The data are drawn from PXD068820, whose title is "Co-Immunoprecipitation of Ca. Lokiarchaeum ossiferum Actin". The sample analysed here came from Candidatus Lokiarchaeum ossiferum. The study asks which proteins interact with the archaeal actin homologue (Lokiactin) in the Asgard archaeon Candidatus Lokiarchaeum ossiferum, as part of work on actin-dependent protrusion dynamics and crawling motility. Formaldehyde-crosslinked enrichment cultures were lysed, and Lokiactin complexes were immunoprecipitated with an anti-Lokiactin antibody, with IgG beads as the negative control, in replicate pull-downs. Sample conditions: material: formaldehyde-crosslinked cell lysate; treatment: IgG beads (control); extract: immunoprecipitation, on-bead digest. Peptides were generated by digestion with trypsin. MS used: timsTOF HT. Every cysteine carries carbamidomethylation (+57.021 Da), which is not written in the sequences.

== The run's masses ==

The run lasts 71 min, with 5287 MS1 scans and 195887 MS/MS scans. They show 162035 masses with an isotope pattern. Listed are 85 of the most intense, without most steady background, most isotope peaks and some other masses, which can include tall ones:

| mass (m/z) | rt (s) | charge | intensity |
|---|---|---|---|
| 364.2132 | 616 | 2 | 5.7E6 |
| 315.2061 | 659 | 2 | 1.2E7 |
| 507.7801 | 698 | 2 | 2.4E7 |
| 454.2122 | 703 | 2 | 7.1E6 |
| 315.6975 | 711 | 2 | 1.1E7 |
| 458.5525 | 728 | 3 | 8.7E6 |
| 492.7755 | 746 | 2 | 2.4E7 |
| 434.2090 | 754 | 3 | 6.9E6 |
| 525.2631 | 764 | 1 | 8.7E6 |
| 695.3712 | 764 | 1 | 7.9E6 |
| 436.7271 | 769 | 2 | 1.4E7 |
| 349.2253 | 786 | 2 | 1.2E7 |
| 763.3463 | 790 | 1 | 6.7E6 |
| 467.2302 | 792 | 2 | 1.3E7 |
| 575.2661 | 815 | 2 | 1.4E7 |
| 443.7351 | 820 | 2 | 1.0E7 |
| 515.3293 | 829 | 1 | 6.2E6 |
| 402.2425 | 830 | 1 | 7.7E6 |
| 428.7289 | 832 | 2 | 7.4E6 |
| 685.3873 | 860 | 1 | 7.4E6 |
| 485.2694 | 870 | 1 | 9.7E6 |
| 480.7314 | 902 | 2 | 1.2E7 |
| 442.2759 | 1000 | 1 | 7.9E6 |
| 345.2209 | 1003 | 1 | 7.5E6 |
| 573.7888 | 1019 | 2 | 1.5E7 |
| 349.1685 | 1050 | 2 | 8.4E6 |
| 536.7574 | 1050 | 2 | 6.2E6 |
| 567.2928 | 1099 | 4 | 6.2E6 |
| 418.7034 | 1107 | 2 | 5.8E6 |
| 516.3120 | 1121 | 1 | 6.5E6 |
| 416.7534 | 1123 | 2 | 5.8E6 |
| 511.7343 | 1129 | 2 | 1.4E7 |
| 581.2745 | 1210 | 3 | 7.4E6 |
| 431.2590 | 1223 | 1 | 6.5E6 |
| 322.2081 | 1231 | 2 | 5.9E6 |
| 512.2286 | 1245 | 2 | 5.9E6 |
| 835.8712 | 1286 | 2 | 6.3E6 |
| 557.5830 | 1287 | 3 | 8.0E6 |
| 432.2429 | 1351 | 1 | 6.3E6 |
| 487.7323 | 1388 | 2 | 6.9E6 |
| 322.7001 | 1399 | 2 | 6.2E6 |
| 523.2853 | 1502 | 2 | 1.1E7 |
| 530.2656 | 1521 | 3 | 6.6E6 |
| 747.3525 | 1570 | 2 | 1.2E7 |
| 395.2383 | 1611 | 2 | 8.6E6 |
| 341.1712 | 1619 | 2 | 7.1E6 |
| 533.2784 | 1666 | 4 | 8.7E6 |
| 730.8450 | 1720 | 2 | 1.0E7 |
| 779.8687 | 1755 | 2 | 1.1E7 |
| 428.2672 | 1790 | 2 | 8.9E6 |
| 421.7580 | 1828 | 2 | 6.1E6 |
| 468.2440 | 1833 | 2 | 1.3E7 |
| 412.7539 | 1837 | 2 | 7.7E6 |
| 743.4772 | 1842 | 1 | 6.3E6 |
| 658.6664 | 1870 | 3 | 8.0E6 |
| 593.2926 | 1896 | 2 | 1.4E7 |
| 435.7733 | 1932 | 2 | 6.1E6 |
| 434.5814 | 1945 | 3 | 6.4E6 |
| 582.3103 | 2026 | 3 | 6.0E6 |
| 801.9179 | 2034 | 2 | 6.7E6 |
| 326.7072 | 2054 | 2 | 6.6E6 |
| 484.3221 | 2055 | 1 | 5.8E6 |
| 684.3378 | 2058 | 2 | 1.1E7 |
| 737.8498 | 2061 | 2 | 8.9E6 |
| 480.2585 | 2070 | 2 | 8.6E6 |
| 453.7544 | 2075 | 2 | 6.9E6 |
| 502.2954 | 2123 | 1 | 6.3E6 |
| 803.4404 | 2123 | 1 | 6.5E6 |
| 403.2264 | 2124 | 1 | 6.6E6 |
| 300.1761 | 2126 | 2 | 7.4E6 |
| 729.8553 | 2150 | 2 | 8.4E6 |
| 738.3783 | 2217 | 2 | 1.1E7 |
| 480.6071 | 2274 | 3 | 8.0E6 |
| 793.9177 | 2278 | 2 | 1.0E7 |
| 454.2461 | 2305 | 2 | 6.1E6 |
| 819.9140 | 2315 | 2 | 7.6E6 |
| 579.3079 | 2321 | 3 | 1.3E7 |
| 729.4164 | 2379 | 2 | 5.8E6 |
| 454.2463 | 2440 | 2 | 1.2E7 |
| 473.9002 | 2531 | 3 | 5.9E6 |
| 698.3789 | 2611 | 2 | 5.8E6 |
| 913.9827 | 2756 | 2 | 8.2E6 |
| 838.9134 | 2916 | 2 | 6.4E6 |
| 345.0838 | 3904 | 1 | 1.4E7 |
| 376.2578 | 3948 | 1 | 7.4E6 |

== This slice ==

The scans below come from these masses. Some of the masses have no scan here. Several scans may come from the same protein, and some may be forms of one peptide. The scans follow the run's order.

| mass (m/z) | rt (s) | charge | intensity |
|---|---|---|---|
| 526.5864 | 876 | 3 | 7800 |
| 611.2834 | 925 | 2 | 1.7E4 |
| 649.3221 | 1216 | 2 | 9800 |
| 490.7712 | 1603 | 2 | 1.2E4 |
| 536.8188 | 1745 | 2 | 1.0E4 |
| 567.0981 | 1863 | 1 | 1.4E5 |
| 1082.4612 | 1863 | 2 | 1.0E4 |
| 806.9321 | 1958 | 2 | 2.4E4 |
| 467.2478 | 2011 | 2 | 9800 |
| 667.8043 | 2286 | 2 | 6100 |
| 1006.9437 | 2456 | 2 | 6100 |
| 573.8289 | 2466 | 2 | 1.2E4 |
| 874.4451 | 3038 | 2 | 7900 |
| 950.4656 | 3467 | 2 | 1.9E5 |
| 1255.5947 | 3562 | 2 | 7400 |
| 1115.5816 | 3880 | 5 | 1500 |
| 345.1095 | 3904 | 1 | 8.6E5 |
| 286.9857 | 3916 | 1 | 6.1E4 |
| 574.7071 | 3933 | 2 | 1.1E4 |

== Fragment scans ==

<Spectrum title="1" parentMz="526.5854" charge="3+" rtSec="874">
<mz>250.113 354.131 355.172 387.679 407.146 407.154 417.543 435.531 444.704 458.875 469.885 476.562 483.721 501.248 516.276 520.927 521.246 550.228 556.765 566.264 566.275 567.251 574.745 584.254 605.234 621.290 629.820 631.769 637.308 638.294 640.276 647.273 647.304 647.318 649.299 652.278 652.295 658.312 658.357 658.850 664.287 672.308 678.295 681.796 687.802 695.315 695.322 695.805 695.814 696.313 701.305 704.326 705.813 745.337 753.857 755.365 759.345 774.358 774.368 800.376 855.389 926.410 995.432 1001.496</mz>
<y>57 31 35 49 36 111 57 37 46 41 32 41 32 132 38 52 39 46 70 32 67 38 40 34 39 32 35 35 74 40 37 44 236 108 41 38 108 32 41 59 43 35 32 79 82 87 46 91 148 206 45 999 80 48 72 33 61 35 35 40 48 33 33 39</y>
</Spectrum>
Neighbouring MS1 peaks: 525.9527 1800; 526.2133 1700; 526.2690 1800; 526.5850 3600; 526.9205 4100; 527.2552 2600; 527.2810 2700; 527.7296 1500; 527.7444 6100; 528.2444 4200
Sequences that fit:
* AVNYELNHHSHEK - 0.99
Protein: H(2):CoB-CoM heterodisulfide,ferredoxin reductase subunit B (NEF87_003525, A0ABY6HV07)
Marked peaks: y5 (637.31) | y6 +H (774.37) | y7(2+) +N (444.70) | y8 +L (1001.50) | y8(2+) (501.25) | y10(2+) +YE (647.30) | y11(2+) +N (704.33) | y11(3+) (469.89) | y12(2+) +V (753.86) | y9-18(2+) (556.77) | y10-18(2+) (638.29) | y11-18(2+) (695.32) | y11-17(2+) (695.81) | y11-17(2+) M+1 (696.31)

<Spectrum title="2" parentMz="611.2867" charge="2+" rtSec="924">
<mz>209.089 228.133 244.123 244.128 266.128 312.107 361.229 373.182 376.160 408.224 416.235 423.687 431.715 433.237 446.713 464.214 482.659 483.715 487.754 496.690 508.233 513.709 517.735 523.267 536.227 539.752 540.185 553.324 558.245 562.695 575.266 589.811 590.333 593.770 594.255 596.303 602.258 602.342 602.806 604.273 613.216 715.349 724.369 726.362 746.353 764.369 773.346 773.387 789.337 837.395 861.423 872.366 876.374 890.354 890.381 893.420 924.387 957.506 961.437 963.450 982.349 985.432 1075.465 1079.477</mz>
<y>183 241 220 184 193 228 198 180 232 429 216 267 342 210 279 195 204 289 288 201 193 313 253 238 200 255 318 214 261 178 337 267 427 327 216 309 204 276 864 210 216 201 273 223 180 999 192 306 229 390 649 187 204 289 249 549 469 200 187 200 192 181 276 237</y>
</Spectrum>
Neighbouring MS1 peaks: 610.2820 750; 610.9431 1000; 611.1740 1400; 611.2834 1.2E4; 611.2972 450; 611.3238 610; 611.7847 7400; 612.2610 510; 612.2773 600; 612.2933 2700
Sequences that fit:
* SCIHQYTANK - 0.99
Protein: Metanogen output domain-containing protein (NEF87_004519, A0ABY6HXH9)
Marked peaks: y4 (433.24) | y5 +Y (596.30) | y6 +Q (724.37) | y7 +H (861.42) | y8(2+) +I (487.75) | b6 (789.34) | b7 +T (890.38) | b8 +A (961.44) | b9 +N (1075.47) | y2-17 (244.13) | b7-18 (872.37)

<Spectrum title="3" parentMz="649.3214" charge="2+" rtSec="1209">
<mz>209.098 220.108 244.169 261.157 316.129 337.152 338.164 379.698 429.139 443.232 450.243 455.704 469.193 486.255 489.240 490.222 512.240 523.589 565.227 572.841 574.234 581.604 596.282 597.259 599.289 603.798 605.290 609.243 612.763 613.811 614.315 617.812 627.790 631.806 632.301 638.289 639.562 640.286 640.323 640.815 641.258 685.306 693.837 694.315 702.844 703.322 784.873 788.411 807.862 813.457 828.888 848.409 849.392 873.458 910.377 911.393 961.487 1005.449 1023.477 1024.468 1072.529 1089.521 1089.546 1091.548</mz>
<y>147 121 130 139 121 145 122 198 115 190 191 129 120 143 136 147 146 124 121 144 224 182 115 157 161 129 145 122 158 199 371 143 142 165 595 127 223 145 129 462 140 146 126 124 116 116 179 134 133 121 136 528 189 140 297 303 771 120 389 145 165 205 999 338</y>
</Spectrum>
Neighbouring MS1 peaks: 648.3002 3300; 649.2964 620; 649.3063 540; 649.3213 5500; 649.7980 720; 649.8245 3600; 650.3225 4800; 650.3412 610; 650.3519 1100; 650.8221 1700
Sequences that fit:
* AHQIDETDIQK - 0.99
Protein: Uncharacterized protein (NEF87_002893, A0ABY6HTD0)
Marked peaks: y7 (848.41) | y8 +I (961.49) | y9 +Q (1089.55) | y10(2+) +H (613.81) | b4 (450.24) | b6 +DE (694.32) | b8 +TD (910.38) | b8(2+) (455.70) | b9 +I (1023.48) | b9(2+) (512.24) | y4-17 (486.26) | y9-17 (1072.53) | y10-17(2+) (605.29) | b9-18 (1005.45) | precursor-18(2+) (640.32) | precursor-17(2+) (640.82)

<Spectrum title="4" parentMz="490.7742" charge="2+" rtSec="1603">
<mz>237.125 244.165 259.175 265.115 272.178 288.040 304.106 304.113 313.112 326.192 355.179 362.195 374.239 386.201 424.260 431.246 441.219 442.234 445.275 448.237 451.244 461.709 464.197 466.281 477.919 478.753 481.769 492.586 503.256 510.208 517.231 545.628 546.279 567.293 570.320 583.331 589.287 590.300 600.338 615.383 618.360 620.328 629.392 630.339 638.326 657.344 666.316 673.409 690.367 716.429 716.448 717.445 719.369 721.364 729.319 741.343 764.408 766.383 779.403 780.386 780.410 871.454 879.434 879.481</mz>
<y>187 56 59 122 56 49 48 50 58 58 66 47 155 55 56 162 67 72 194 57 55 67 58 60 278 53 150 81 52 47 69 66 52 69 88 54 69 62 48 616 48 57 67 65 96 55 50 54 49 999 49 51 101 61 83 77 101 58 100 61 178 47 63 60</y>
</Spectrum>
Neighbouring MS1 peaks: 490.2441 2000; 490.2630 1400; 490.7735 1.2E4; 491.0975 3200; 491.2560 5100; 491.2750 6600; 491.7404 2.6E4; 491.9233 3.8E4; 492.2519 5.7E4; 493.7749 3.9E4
Sequences that fit:
* TYTGIAQVK - 0.99
Protein: H(2):CoB-CoM heterodisulfide,ferredoxin reductase subunit B (NEF87_003525, A0ABY6HV07)
Marked peaks: y3 +QVK (374.24) | y4 +A (445.28) | y6 +GI (615.38) | y7 +T (716.43) | y8 +Y (879.48) | b2 +TY (265.12) | y8-18(2+) (431.25) | b6-18 (589.29) | a2 (237.13) | precursor-18(2+) (481.77)

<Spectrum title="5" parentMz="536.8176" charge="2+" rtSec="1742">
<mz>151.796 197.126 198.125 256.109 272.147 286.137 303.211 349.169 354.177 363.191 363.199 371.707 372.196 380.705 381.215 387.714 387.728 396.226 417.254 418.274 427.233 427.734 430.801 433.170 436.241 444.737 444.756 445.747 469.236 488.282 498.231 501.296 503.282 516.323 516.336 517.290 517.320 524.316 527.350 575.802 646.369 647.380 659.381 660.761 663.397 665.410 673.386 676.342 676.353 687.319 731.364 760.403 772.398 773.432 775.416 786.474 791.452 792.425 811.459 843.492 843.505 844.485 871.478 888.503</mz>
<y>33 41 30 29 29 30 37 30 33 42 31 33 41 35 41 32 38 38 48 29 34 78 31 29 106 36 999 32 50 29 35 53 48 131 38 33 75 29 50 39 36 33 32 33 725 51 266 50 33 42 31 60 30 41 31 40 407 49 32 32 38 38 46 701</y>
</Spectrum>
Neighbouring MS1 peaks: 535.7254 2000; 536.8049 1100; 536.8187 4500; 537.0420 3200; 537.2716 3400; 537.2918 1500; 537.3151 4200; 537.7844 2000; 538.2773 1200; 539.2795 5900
Sequences that fit:
* ALPQFVNRK - 0.99
Protein: Phosphoglucomutase/phosphomannomutase (NEF87_004030, A0ABY6HW59)
Marked peaks: y2 +RK (303.21) | y3 +N (417.25) | y4 +V (516.32) | y5 +F (663.40) | y6 +Q (791.45) | y6(2+) (396.23) | y7 +P (888.50) | y7(2+) (444.76) | y8(2+) +L (501.30) | y5-17 (646.37) | y6-17(2+) (387.71) | y7-17 (871.48) | y7-17(2+) (436.24) | internal-FVNR (517.29)

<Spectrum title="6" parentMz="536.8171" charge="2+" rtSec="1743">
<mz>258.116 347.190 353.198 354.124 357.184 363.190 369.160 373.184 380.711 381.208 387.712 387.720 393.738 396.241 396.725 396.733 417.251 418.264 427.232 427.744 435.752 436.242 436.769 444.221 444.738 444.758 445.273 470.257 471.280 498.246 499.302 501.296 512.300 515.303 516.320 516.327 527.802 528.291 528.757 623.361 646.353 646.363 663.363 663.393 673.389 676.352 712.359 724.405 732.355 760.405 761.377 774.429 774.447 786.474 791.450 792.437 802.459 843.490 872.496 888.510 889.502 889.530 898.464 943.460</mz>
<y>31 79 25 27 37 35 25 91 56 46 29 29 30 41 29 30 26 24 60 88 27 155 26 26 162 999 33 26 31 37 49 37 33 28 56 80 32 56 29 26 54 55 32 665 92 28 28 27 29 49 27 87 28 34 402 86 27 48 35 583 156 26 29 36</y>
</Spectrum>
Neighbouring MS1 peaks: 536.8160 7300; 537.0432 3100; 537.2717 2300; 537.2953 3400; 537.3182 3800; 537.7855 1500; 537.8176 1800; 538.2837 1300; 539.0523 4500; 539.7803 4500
Same precursor as scan 5 and at about the same time. The peaks in common include that scan's y3, y4, y5, y6, y7, y7(2+) and y8(2+).
Sequences that fit:
* ALPQFVNRK - 0.99
Protein: Phosphoglucomutase/phosphomannomutase (NEF87_004030, A0ABY6HW59)
Marked peaks: y3 +NRK (417.25) | y4 +V (516.33) | y5 +F (663.39) | y6 +Q (791.45) | y7 +P (888.51) | y7(2+) (444.76) | y8(2+) +L (501.30) | y4-17 (499.30) | y5-17 (646.36) | y6-17 (774.43) | y6-17(2+) (387.72) | y7-17(2+) (436.24) | precursor-18(2+) (527.80) | internal-PQF (373.18)

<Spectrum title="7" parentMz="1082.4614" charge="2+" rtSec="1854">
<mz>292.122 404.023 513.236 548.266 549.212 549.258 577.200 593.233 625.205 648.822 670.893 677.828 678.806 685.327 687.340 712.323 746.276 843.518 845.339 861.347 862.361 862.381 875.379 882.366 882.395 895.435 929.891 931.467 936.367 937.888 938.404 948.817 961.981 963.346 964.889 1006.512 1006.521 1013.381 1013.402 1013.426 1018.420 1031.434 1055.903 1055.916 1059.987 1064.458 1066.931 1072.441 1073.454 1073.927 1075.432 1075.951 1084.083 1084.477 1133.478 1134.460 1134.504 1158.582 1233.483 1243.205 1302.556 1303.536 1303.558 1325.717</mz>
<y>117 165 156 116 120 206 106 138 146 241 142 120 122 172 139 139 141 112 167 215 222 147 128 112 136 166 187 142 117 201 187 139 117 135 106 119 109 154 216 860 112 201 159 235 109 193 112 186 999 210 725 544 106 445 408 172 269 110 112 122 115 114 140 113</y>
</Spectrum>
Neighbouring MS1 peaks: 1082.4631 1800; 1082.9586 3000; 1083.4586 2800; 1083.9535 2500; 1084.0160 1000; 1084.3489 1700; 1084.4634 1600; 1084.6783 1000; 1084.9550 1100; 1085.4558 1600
Sequences that fit: unknown

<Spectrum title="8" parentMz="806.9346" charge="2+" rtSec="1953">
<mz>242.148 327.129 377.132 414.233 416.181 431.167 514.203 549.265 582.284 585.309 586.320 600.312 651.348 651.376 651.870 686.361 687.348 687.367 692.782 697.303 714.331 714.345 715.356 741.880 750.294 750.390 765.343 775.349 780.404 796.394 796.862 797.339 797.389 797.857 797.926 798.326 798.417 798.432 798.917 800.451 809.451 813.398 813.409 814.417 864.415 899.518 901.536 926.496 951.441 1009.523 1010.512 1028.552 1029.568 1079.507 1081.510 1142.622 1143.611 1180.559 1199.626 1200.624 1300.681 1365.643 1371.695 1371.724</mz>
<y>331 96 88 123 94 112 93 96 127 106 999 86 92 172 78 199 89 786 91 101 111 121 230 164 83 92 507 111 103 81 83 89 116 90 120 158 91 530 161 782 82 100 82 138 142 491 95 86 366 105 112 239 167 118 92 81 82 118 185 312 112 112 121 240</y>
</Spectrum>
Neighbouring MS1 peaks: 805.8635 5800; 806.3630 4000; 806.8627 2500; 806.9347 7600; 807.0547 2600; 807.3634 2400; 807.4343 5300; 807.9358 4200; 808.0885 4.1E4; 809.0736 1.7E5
Sequences that fit:
* IQATGNEVLTPEAAAK - 0.99
Protein: Phosphoglucomutase/phosphomannomutase (NEF87_004030, A0ABY6HW59)
Marked peaks: y6 (586.32) | y7 +T (687.37) | y8 +L (800.45) | y9 +V (899.52) | y10 +E (1028.55) | y11 +N (1142.62) | y12 +G (1199.63) | y12(2+) (600.31) | y13 +T (1300.68) | y14 +A (1371.72) | y14(2+) (686.36) | y15(2+) +Q (750.39) | b2 +IQ (242.15) | b4 +AT (414.23) | b6 +GN (585.31) | b7 +E (714.35) | b8 +V (813.41) | b9 +L (926.50) | y15-17(2+) (741.88) | b7-17 (697.30) | b8-17 (796.39) | b10-18 (1009.52) | b10-17 (1010.51) | precursor-18(2+) (797.93) | precursor-17(2+) (798.42) | precursor-17(2+) M+1 (798.92)

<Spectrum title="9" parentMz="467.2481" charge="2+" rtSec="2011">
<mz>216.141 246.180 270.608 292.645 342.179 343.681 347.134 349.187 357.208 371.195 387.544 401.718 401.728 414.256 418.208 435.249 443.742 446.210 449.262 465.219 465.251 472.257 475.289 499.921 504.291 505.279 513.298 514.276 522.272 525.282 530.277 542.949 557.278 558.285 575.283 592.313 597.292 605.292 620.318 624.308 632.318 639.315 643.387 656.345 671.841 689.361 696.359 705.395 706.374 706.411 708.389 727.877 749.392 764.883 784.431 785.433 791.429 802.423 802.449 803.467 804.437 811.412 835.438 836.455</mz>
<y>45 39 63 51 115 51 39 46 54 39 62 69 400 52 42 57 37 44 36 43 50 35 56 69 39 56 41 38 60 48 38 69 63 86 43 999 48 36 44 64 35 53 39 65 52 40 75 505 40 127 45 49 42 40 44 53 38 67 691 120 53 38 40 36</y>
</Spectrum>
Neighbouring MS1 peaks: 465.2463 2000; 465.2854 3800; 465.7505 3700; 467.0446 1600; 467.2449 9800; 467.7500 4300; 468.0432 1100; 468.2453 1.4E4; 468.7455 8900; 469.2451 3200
Sequences that fit:
* MPISMQVK - 0.99
Protein: Bifunctional protein GlmU (NEF87_000117, A0ABY6HJY3)
Marked peaks: y2 +VK (246.18) | y4 +MQ (505.28) | y5 +S (592.31) | y6 +I (705.40) | y7 +P (802.45) | y7(2+) (401.73) | b3 +MPI (342.18) | y3-17 (357.21) | y5-17 (575.28) | y7-18 (784.43) | internal-PISMQ (557.28) | internal-PISMQV (656.35)

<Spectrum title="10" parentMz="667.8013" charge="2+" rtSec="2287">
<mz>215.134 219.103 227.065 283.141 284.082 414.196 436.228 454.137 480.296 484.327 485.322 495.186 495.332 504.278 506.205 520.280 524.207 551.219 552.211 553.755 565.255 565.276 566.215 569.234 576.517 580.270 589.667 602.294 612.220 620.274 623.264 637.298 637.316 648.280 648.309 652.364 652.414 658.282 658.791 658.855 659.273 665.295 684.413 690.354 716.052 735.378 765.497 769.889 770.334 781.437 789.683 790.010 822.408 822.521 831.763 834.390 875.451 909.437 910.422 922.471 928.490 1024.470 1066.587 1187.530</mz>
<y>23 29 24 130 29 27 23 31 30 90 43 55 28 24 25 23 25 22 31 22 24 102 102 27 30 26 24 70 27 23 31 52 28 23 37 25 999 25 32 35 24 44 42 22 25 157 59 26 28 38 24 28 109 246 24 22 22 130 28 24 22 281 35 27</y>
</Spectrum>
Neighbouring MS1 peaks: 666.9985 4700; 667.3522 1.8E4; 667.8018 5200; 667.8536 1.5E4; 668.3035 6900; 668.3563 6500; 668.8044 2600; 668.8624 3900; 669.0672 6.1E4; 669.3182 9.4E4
Sequences that fit:
* FYDSSGIEFNR - 0.99
Protein: Phosphoglucomutase/phosphomannomutase (NEF87_004030, A0ABY6HW59)
Marked peaks: y3 +FNR (436.23) | y4 +E (565.28) | y6 +GI (735.38) | y7 +S (822.41) | y8 +S (909.44) | y9 +D (1024.47) | y10 +Y (1187.53) | b7 (770.33) | b4-18 (495.19) | a2 (283.14) | precursor-18(2+) (658.79)

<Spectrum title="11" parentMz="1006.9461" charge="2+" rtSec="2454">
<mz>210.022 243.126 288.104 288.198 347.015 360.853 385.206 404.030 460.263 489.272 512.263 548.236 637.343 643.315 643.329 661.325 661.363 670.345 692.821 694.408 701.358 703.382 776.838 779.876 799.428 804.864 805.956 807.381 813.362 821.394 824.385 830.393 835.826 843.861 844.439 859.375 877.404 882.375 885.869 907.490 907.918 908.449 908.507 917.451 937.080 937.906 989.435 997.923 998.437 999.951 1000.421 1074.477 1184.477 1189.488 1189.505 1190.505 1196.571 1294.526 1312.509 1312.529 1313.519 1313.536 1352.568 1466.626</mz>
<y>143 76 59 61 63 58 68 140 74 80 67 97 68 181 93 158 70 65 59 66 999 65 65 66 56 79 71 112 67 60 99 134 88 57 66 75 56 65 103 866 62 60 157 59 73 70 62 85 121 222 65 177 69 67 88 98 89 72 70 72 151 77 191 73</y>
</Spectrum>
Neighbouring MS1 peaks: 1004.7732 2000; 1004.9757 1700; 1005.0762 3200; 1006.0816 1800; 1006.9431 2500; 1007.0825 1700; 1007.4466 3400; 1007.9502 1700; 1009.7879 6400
Sequences that fit:
* IESMSLYDDEEPDSNLR - 0.99
Protein: Uncharacterized protein (NEF87_004531, A0ABY6HY18)
Marked peaks: y2 +LR (288.20) | y4 +SN (489.27) | y6 +PD (701.36) | y7 +E (830.39) | y9 +DE (1074.48) | y10 +D (1189.51) | y11 +Y (1352.57) | y13(2+) +SL (776.84) | y15(2+) +SM (885.87) | b5 (548.24) | b6 +L (661.33) | b7 +Y (824.39) | b11 (1312.53) | y7-17 (813.36) | b6-18 (643.32) | b11-18 (1294.53) | precursor-18(2+) (997.92) | precursor-17(2+) (998.44) | y10 M+1 (1190.51) | b11 M+1 (1313.54)

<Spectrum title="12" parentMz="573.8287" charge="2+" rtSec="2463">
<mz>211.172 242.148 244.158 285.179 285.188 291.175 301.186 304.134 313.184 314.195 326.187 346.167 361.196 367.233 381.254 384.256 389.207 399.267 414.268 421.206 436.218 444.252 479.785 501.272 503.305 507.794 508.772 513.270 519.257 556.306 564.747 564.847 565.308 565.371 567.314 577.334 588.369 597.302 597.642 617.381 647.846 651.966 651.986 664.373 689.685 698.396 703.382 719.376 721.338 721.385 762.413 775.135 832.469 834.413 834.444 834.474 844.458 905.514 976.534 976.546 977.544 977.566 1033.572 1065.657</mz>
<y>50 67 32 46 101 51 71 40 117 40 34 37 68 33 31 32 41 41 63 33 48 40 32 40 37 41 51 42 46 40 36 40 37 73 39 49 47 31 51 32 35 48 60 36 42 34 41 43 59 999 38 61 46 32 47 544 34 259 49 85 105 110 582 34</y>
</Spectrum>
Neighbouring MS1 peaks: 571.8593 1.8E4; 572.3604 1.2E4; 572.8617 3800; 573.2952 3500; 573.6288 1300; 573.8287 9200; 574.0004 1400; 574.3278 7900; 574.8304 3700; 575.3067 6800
Sequences that fit:
* IGAALGSYLGPK - 0.99
Protein: Phosphoglucomutase/phosphomannomutase (NEF87_004030, A0ABY6HW59)
Marked peaks: y3 +GPK (301.19) | y4 +L (414.27) | y5 +Y (577.33) | y6 +S (664.37) | y7 +G (721.39) | y7(2+) (361.20) | y8 +L (834.47) | y9 +A (905.51) | y10 +A (976.55) | y11 +G (1033.57) | b3 +IGA (242.15) | b4 +A (313.18) | y7-18 (703.38) | y9-18(2+) (444.25) | y11-17(2+) (508.77) | precursor-17(2+) (565.31) | internal-LGSY (421.21) | y10 M+1 (977.54)

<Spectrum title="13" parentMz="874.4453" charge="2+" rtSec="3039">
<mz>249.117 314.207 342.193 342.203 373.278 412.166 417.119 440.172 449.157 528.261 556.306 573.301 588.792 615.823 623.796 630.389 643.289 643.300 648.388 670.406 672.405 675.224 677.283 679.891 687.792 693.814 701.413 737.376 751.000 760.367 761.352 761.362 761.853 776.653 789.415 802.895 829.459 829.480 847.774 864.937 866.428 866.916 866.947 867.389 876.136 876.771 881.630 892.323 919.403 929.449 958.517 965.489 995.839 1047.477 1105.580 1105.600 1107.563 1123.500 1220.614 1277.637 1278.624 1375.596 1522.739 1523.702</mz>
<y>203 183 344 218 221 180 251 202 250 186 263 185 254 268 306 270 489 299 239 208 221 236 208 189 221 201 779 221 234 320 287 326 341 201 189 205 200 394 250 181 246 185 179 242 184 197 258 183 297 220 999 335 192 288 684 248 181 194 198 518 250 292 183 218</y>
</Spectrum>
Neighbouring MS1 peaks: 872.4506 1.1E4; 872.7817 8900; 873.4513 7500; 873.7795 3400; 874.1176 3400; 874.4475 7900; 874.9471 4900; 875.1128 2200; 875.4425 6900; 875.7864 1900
Sequences that fit:
* LIDEGDFEQAQELIK - 0.99
Protein: Uncharacterized protein (NEF87_004807, A0ABY6I074)
Marked peaks: y3 +LIK (373.28) | y5 +QE (630.39) | y6 +A (701.41) | y7 +Q (829.48) | y8 +E (958.52) | y9 +F (1105.58) | y10 +D (1220.61) | y11 +G (1277.64) | y13(2+) +DE (761.35) | b3 +LID (342.20) | b5 +EG (528.26) | b6 +D (643.29) | b8 +FE (919.40) | b9 +Q (1047.48) | b12 +AQE (1375.60) | a3 (314.21) | y13(2+) M+1 (761.85)

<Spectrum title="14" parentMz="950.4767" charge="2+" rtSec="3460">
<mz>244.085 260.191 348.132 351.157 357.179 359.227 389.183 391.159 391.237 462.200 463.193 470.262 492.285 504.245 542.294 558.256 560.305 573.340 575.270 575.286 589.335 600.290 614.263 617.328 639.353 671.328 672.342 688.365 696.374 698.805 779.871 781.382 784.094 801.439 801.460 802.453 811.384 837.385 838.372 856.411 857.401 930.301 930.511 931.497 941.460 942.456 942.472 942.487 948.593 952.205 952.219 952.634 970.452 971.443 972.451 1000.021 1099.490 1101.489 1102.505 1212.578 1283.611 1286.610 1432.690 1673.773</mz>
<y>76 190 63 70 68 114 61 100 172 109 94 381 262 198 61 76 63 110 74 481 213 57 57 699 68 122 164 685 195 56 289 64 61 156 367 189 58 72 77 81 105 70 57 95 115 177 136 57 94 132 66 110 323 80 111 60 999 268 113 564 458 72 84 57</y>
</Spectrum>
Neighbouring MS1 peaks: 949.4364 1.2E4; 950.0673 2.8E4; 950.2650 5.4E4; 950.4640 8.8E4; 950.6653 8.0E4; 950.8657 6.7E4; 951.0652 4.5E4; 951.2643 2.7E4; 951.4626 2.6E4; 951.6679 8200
Sequences that fit:
* ILDQFAIENCGFTMIK - 0.99
Protein: Phosphoglucomutase/phosphomannomutase (NEF87_004030, A0ABY6HW59)
Marked peaks: y3 +MIK (391.24) | y4 +T (492.29) | y5 +F (639.35) | y6 +G (696.37) | y7 +C (856.41) | y8 +N (970.45) | y9 +E (1099.49) | y10 +I (1212.58) | y11 +A (1283.61) | y13(2+) +QF (779.87) | y14 +D (1673.77) | y14(2+) (837.39) | b4 (470.26) | b5 +F (617.33) | b6 +A (688.37) | b7 +I (801.46) | a5 (589.34) | precursor-18(2+) (941.46) | internal-LDQ (357.18) | internal-DQF (391.16) | internal-DQFA (462.20) | internal-LDQF (504.25)

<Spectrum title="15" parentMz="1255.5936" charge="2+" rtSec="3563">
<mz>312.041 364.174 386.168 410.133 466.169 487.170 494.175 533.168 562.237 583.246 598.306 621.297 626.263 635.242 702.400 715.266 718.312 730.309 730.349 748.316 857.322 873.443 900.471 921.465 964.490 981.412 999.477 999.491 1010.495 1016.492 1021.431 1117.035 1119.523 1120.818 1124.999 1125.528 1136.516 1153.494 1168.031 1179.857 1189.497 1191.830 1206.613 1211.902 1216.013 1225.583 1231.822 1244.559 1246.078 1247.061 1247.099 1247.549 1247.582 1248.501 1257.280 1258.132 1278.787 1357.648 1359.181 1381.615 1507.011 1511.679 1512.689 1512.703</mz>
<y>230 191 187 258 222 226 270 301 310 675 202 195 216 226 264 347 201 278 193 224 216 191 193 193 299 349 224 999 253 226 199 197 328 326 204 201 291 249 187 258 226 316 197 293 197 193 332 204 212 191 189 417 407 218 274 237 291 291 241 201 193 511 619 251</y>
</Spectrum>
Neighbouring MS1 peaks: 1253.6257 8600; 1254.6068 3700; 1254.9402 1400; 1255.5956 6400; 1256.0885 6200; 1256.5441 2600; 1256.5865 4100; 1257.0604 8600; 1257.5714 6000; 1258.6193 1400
Sequences that fit: unknown

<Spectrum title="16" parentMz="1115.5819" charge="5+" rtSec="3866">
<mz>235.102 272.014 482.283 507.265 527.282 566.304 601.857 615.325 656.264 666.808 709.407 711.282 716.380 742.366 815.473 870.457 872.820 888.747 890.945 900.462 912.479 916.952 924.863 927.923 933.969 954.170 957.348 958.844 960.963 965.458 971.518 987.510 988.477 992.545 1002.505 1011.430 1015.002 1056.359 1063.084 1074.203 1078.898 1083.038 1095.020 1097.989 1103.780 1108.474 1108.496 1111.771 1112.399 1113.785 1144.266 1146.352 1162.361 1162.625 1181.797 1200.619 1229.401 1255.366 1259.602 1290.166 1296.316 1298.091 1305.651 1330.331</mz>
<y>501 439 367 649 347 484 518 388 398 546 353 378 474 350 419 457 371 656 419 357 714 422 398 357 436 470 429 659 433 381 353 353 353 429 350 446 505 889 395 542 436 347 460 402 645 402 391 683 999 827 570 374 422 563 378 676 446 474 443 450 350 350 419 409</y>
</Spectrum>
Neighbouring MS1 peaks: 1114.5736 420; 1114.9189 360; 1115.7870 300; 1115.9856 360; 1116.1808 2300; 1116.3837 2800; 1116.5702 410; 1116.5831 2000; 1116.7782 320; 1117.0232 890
Sequences that fit: unidentified

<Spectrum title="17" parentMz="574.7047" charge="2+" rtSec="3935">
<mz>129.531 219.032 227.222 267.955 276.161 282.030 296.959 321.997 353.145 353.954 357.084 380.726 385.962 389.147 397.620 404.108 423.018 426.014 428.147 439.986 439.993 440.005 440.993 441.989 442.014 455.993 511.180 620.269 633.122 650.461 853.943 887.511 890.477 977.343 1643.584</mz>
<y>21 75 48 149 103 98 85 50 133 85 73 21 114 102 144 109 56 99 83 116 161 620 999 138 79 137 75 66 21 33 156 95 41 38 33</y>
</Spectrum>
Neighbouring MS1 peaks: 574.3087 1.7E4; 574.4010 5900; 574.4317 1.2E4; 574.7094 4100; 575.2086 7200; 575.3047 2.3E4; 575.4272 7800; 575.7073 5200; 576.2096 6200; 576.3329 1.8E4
Sequences that fit: no confident match

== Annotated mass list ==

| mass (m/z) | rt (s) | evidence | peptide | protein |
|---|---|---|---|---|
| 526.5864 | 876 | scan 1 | AVNYELNHHSHEK | H(2):CoB-CoM heterodisulfide,ferredoxin reductase subunit B (A0ABY6HV07) |
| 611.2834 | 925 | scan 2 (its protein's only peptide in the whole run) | SCIHQYTANK | Metanogen output domain-containing protein (A0ABY6HXH9) (rests on one peptide) |
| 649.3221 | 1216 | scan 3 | AHQIDETDIQK | Uncharacterized protein (A0ABY6HTD0) |
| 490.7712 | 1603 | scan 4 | TYTGIAQVK | H(2):CoB-CoM heterodisulfide,ferredoxin reductase subunit B (A0ABY6HV07) |
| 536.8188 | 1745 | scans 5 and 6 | ALPQFVNRK | Phosphoglucomutase/phosphomannomutase (A0ABY6HW59) |
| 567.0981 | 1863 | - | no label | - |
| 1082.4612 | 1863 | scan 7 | no label | - |
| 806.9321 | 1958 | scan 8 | IQATGNEVLTPEAAAK | Phosphoglucomutase/phosphomannomutase (A0ABY6HW59) |
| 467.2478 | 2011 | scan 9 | MPISMQVK | Bifunctional protein GlmU (A0ABY6HJY3) |
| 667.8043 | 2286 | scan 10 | FYDSSGIEFNR | Phosphoglucomutase/phosphomannomutase (A0ABY6HW59) |
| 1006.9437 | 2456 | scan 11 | IESMSLYDDEEPDSNLR | Uncharacterized protein (A0ABY6HY18) |
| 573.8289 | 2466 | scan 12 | IGAALGSYLGPK | Phosphoglucomutase/phosphomannomutase (A0ABY6HW59) |
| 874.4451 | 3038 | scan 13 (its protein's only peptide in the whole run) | LIDEGDFEQAQELIK | Uncharacterized protein (A0ABY6I074) (rests on one peptide) |
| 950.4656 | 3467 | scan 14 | ILDQFAIENCGFTMIK | Phosphoglucomutase/phosphomannomutase (A0ABY6HW59) |
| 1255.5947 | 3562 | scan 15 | no label | - |
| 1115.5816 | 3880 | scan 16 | no label | - |
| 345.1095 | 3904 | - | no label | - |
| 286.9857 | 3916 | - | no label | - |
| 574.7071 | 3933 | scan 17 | no label | - |

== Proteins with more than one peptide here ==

- Scans 1 and 4: 2 peptides of H(2):CoB-CoM heterodisulfide,ferredoxin reductase subunit B (NEF87_003525, A0ABY6HV07). These scans cover residues 92-104 and 117-125 of its 297 residues.
- Scans 5, 6, 8, 10, 12 and 14: 5 peptides of Phosphoglucomutase/phosphomannomutase (NEF87_004030, A0ABY6HW59). These scans cover residues 16-43, 114-124, 163-171 and 294-309 of its 465 residues.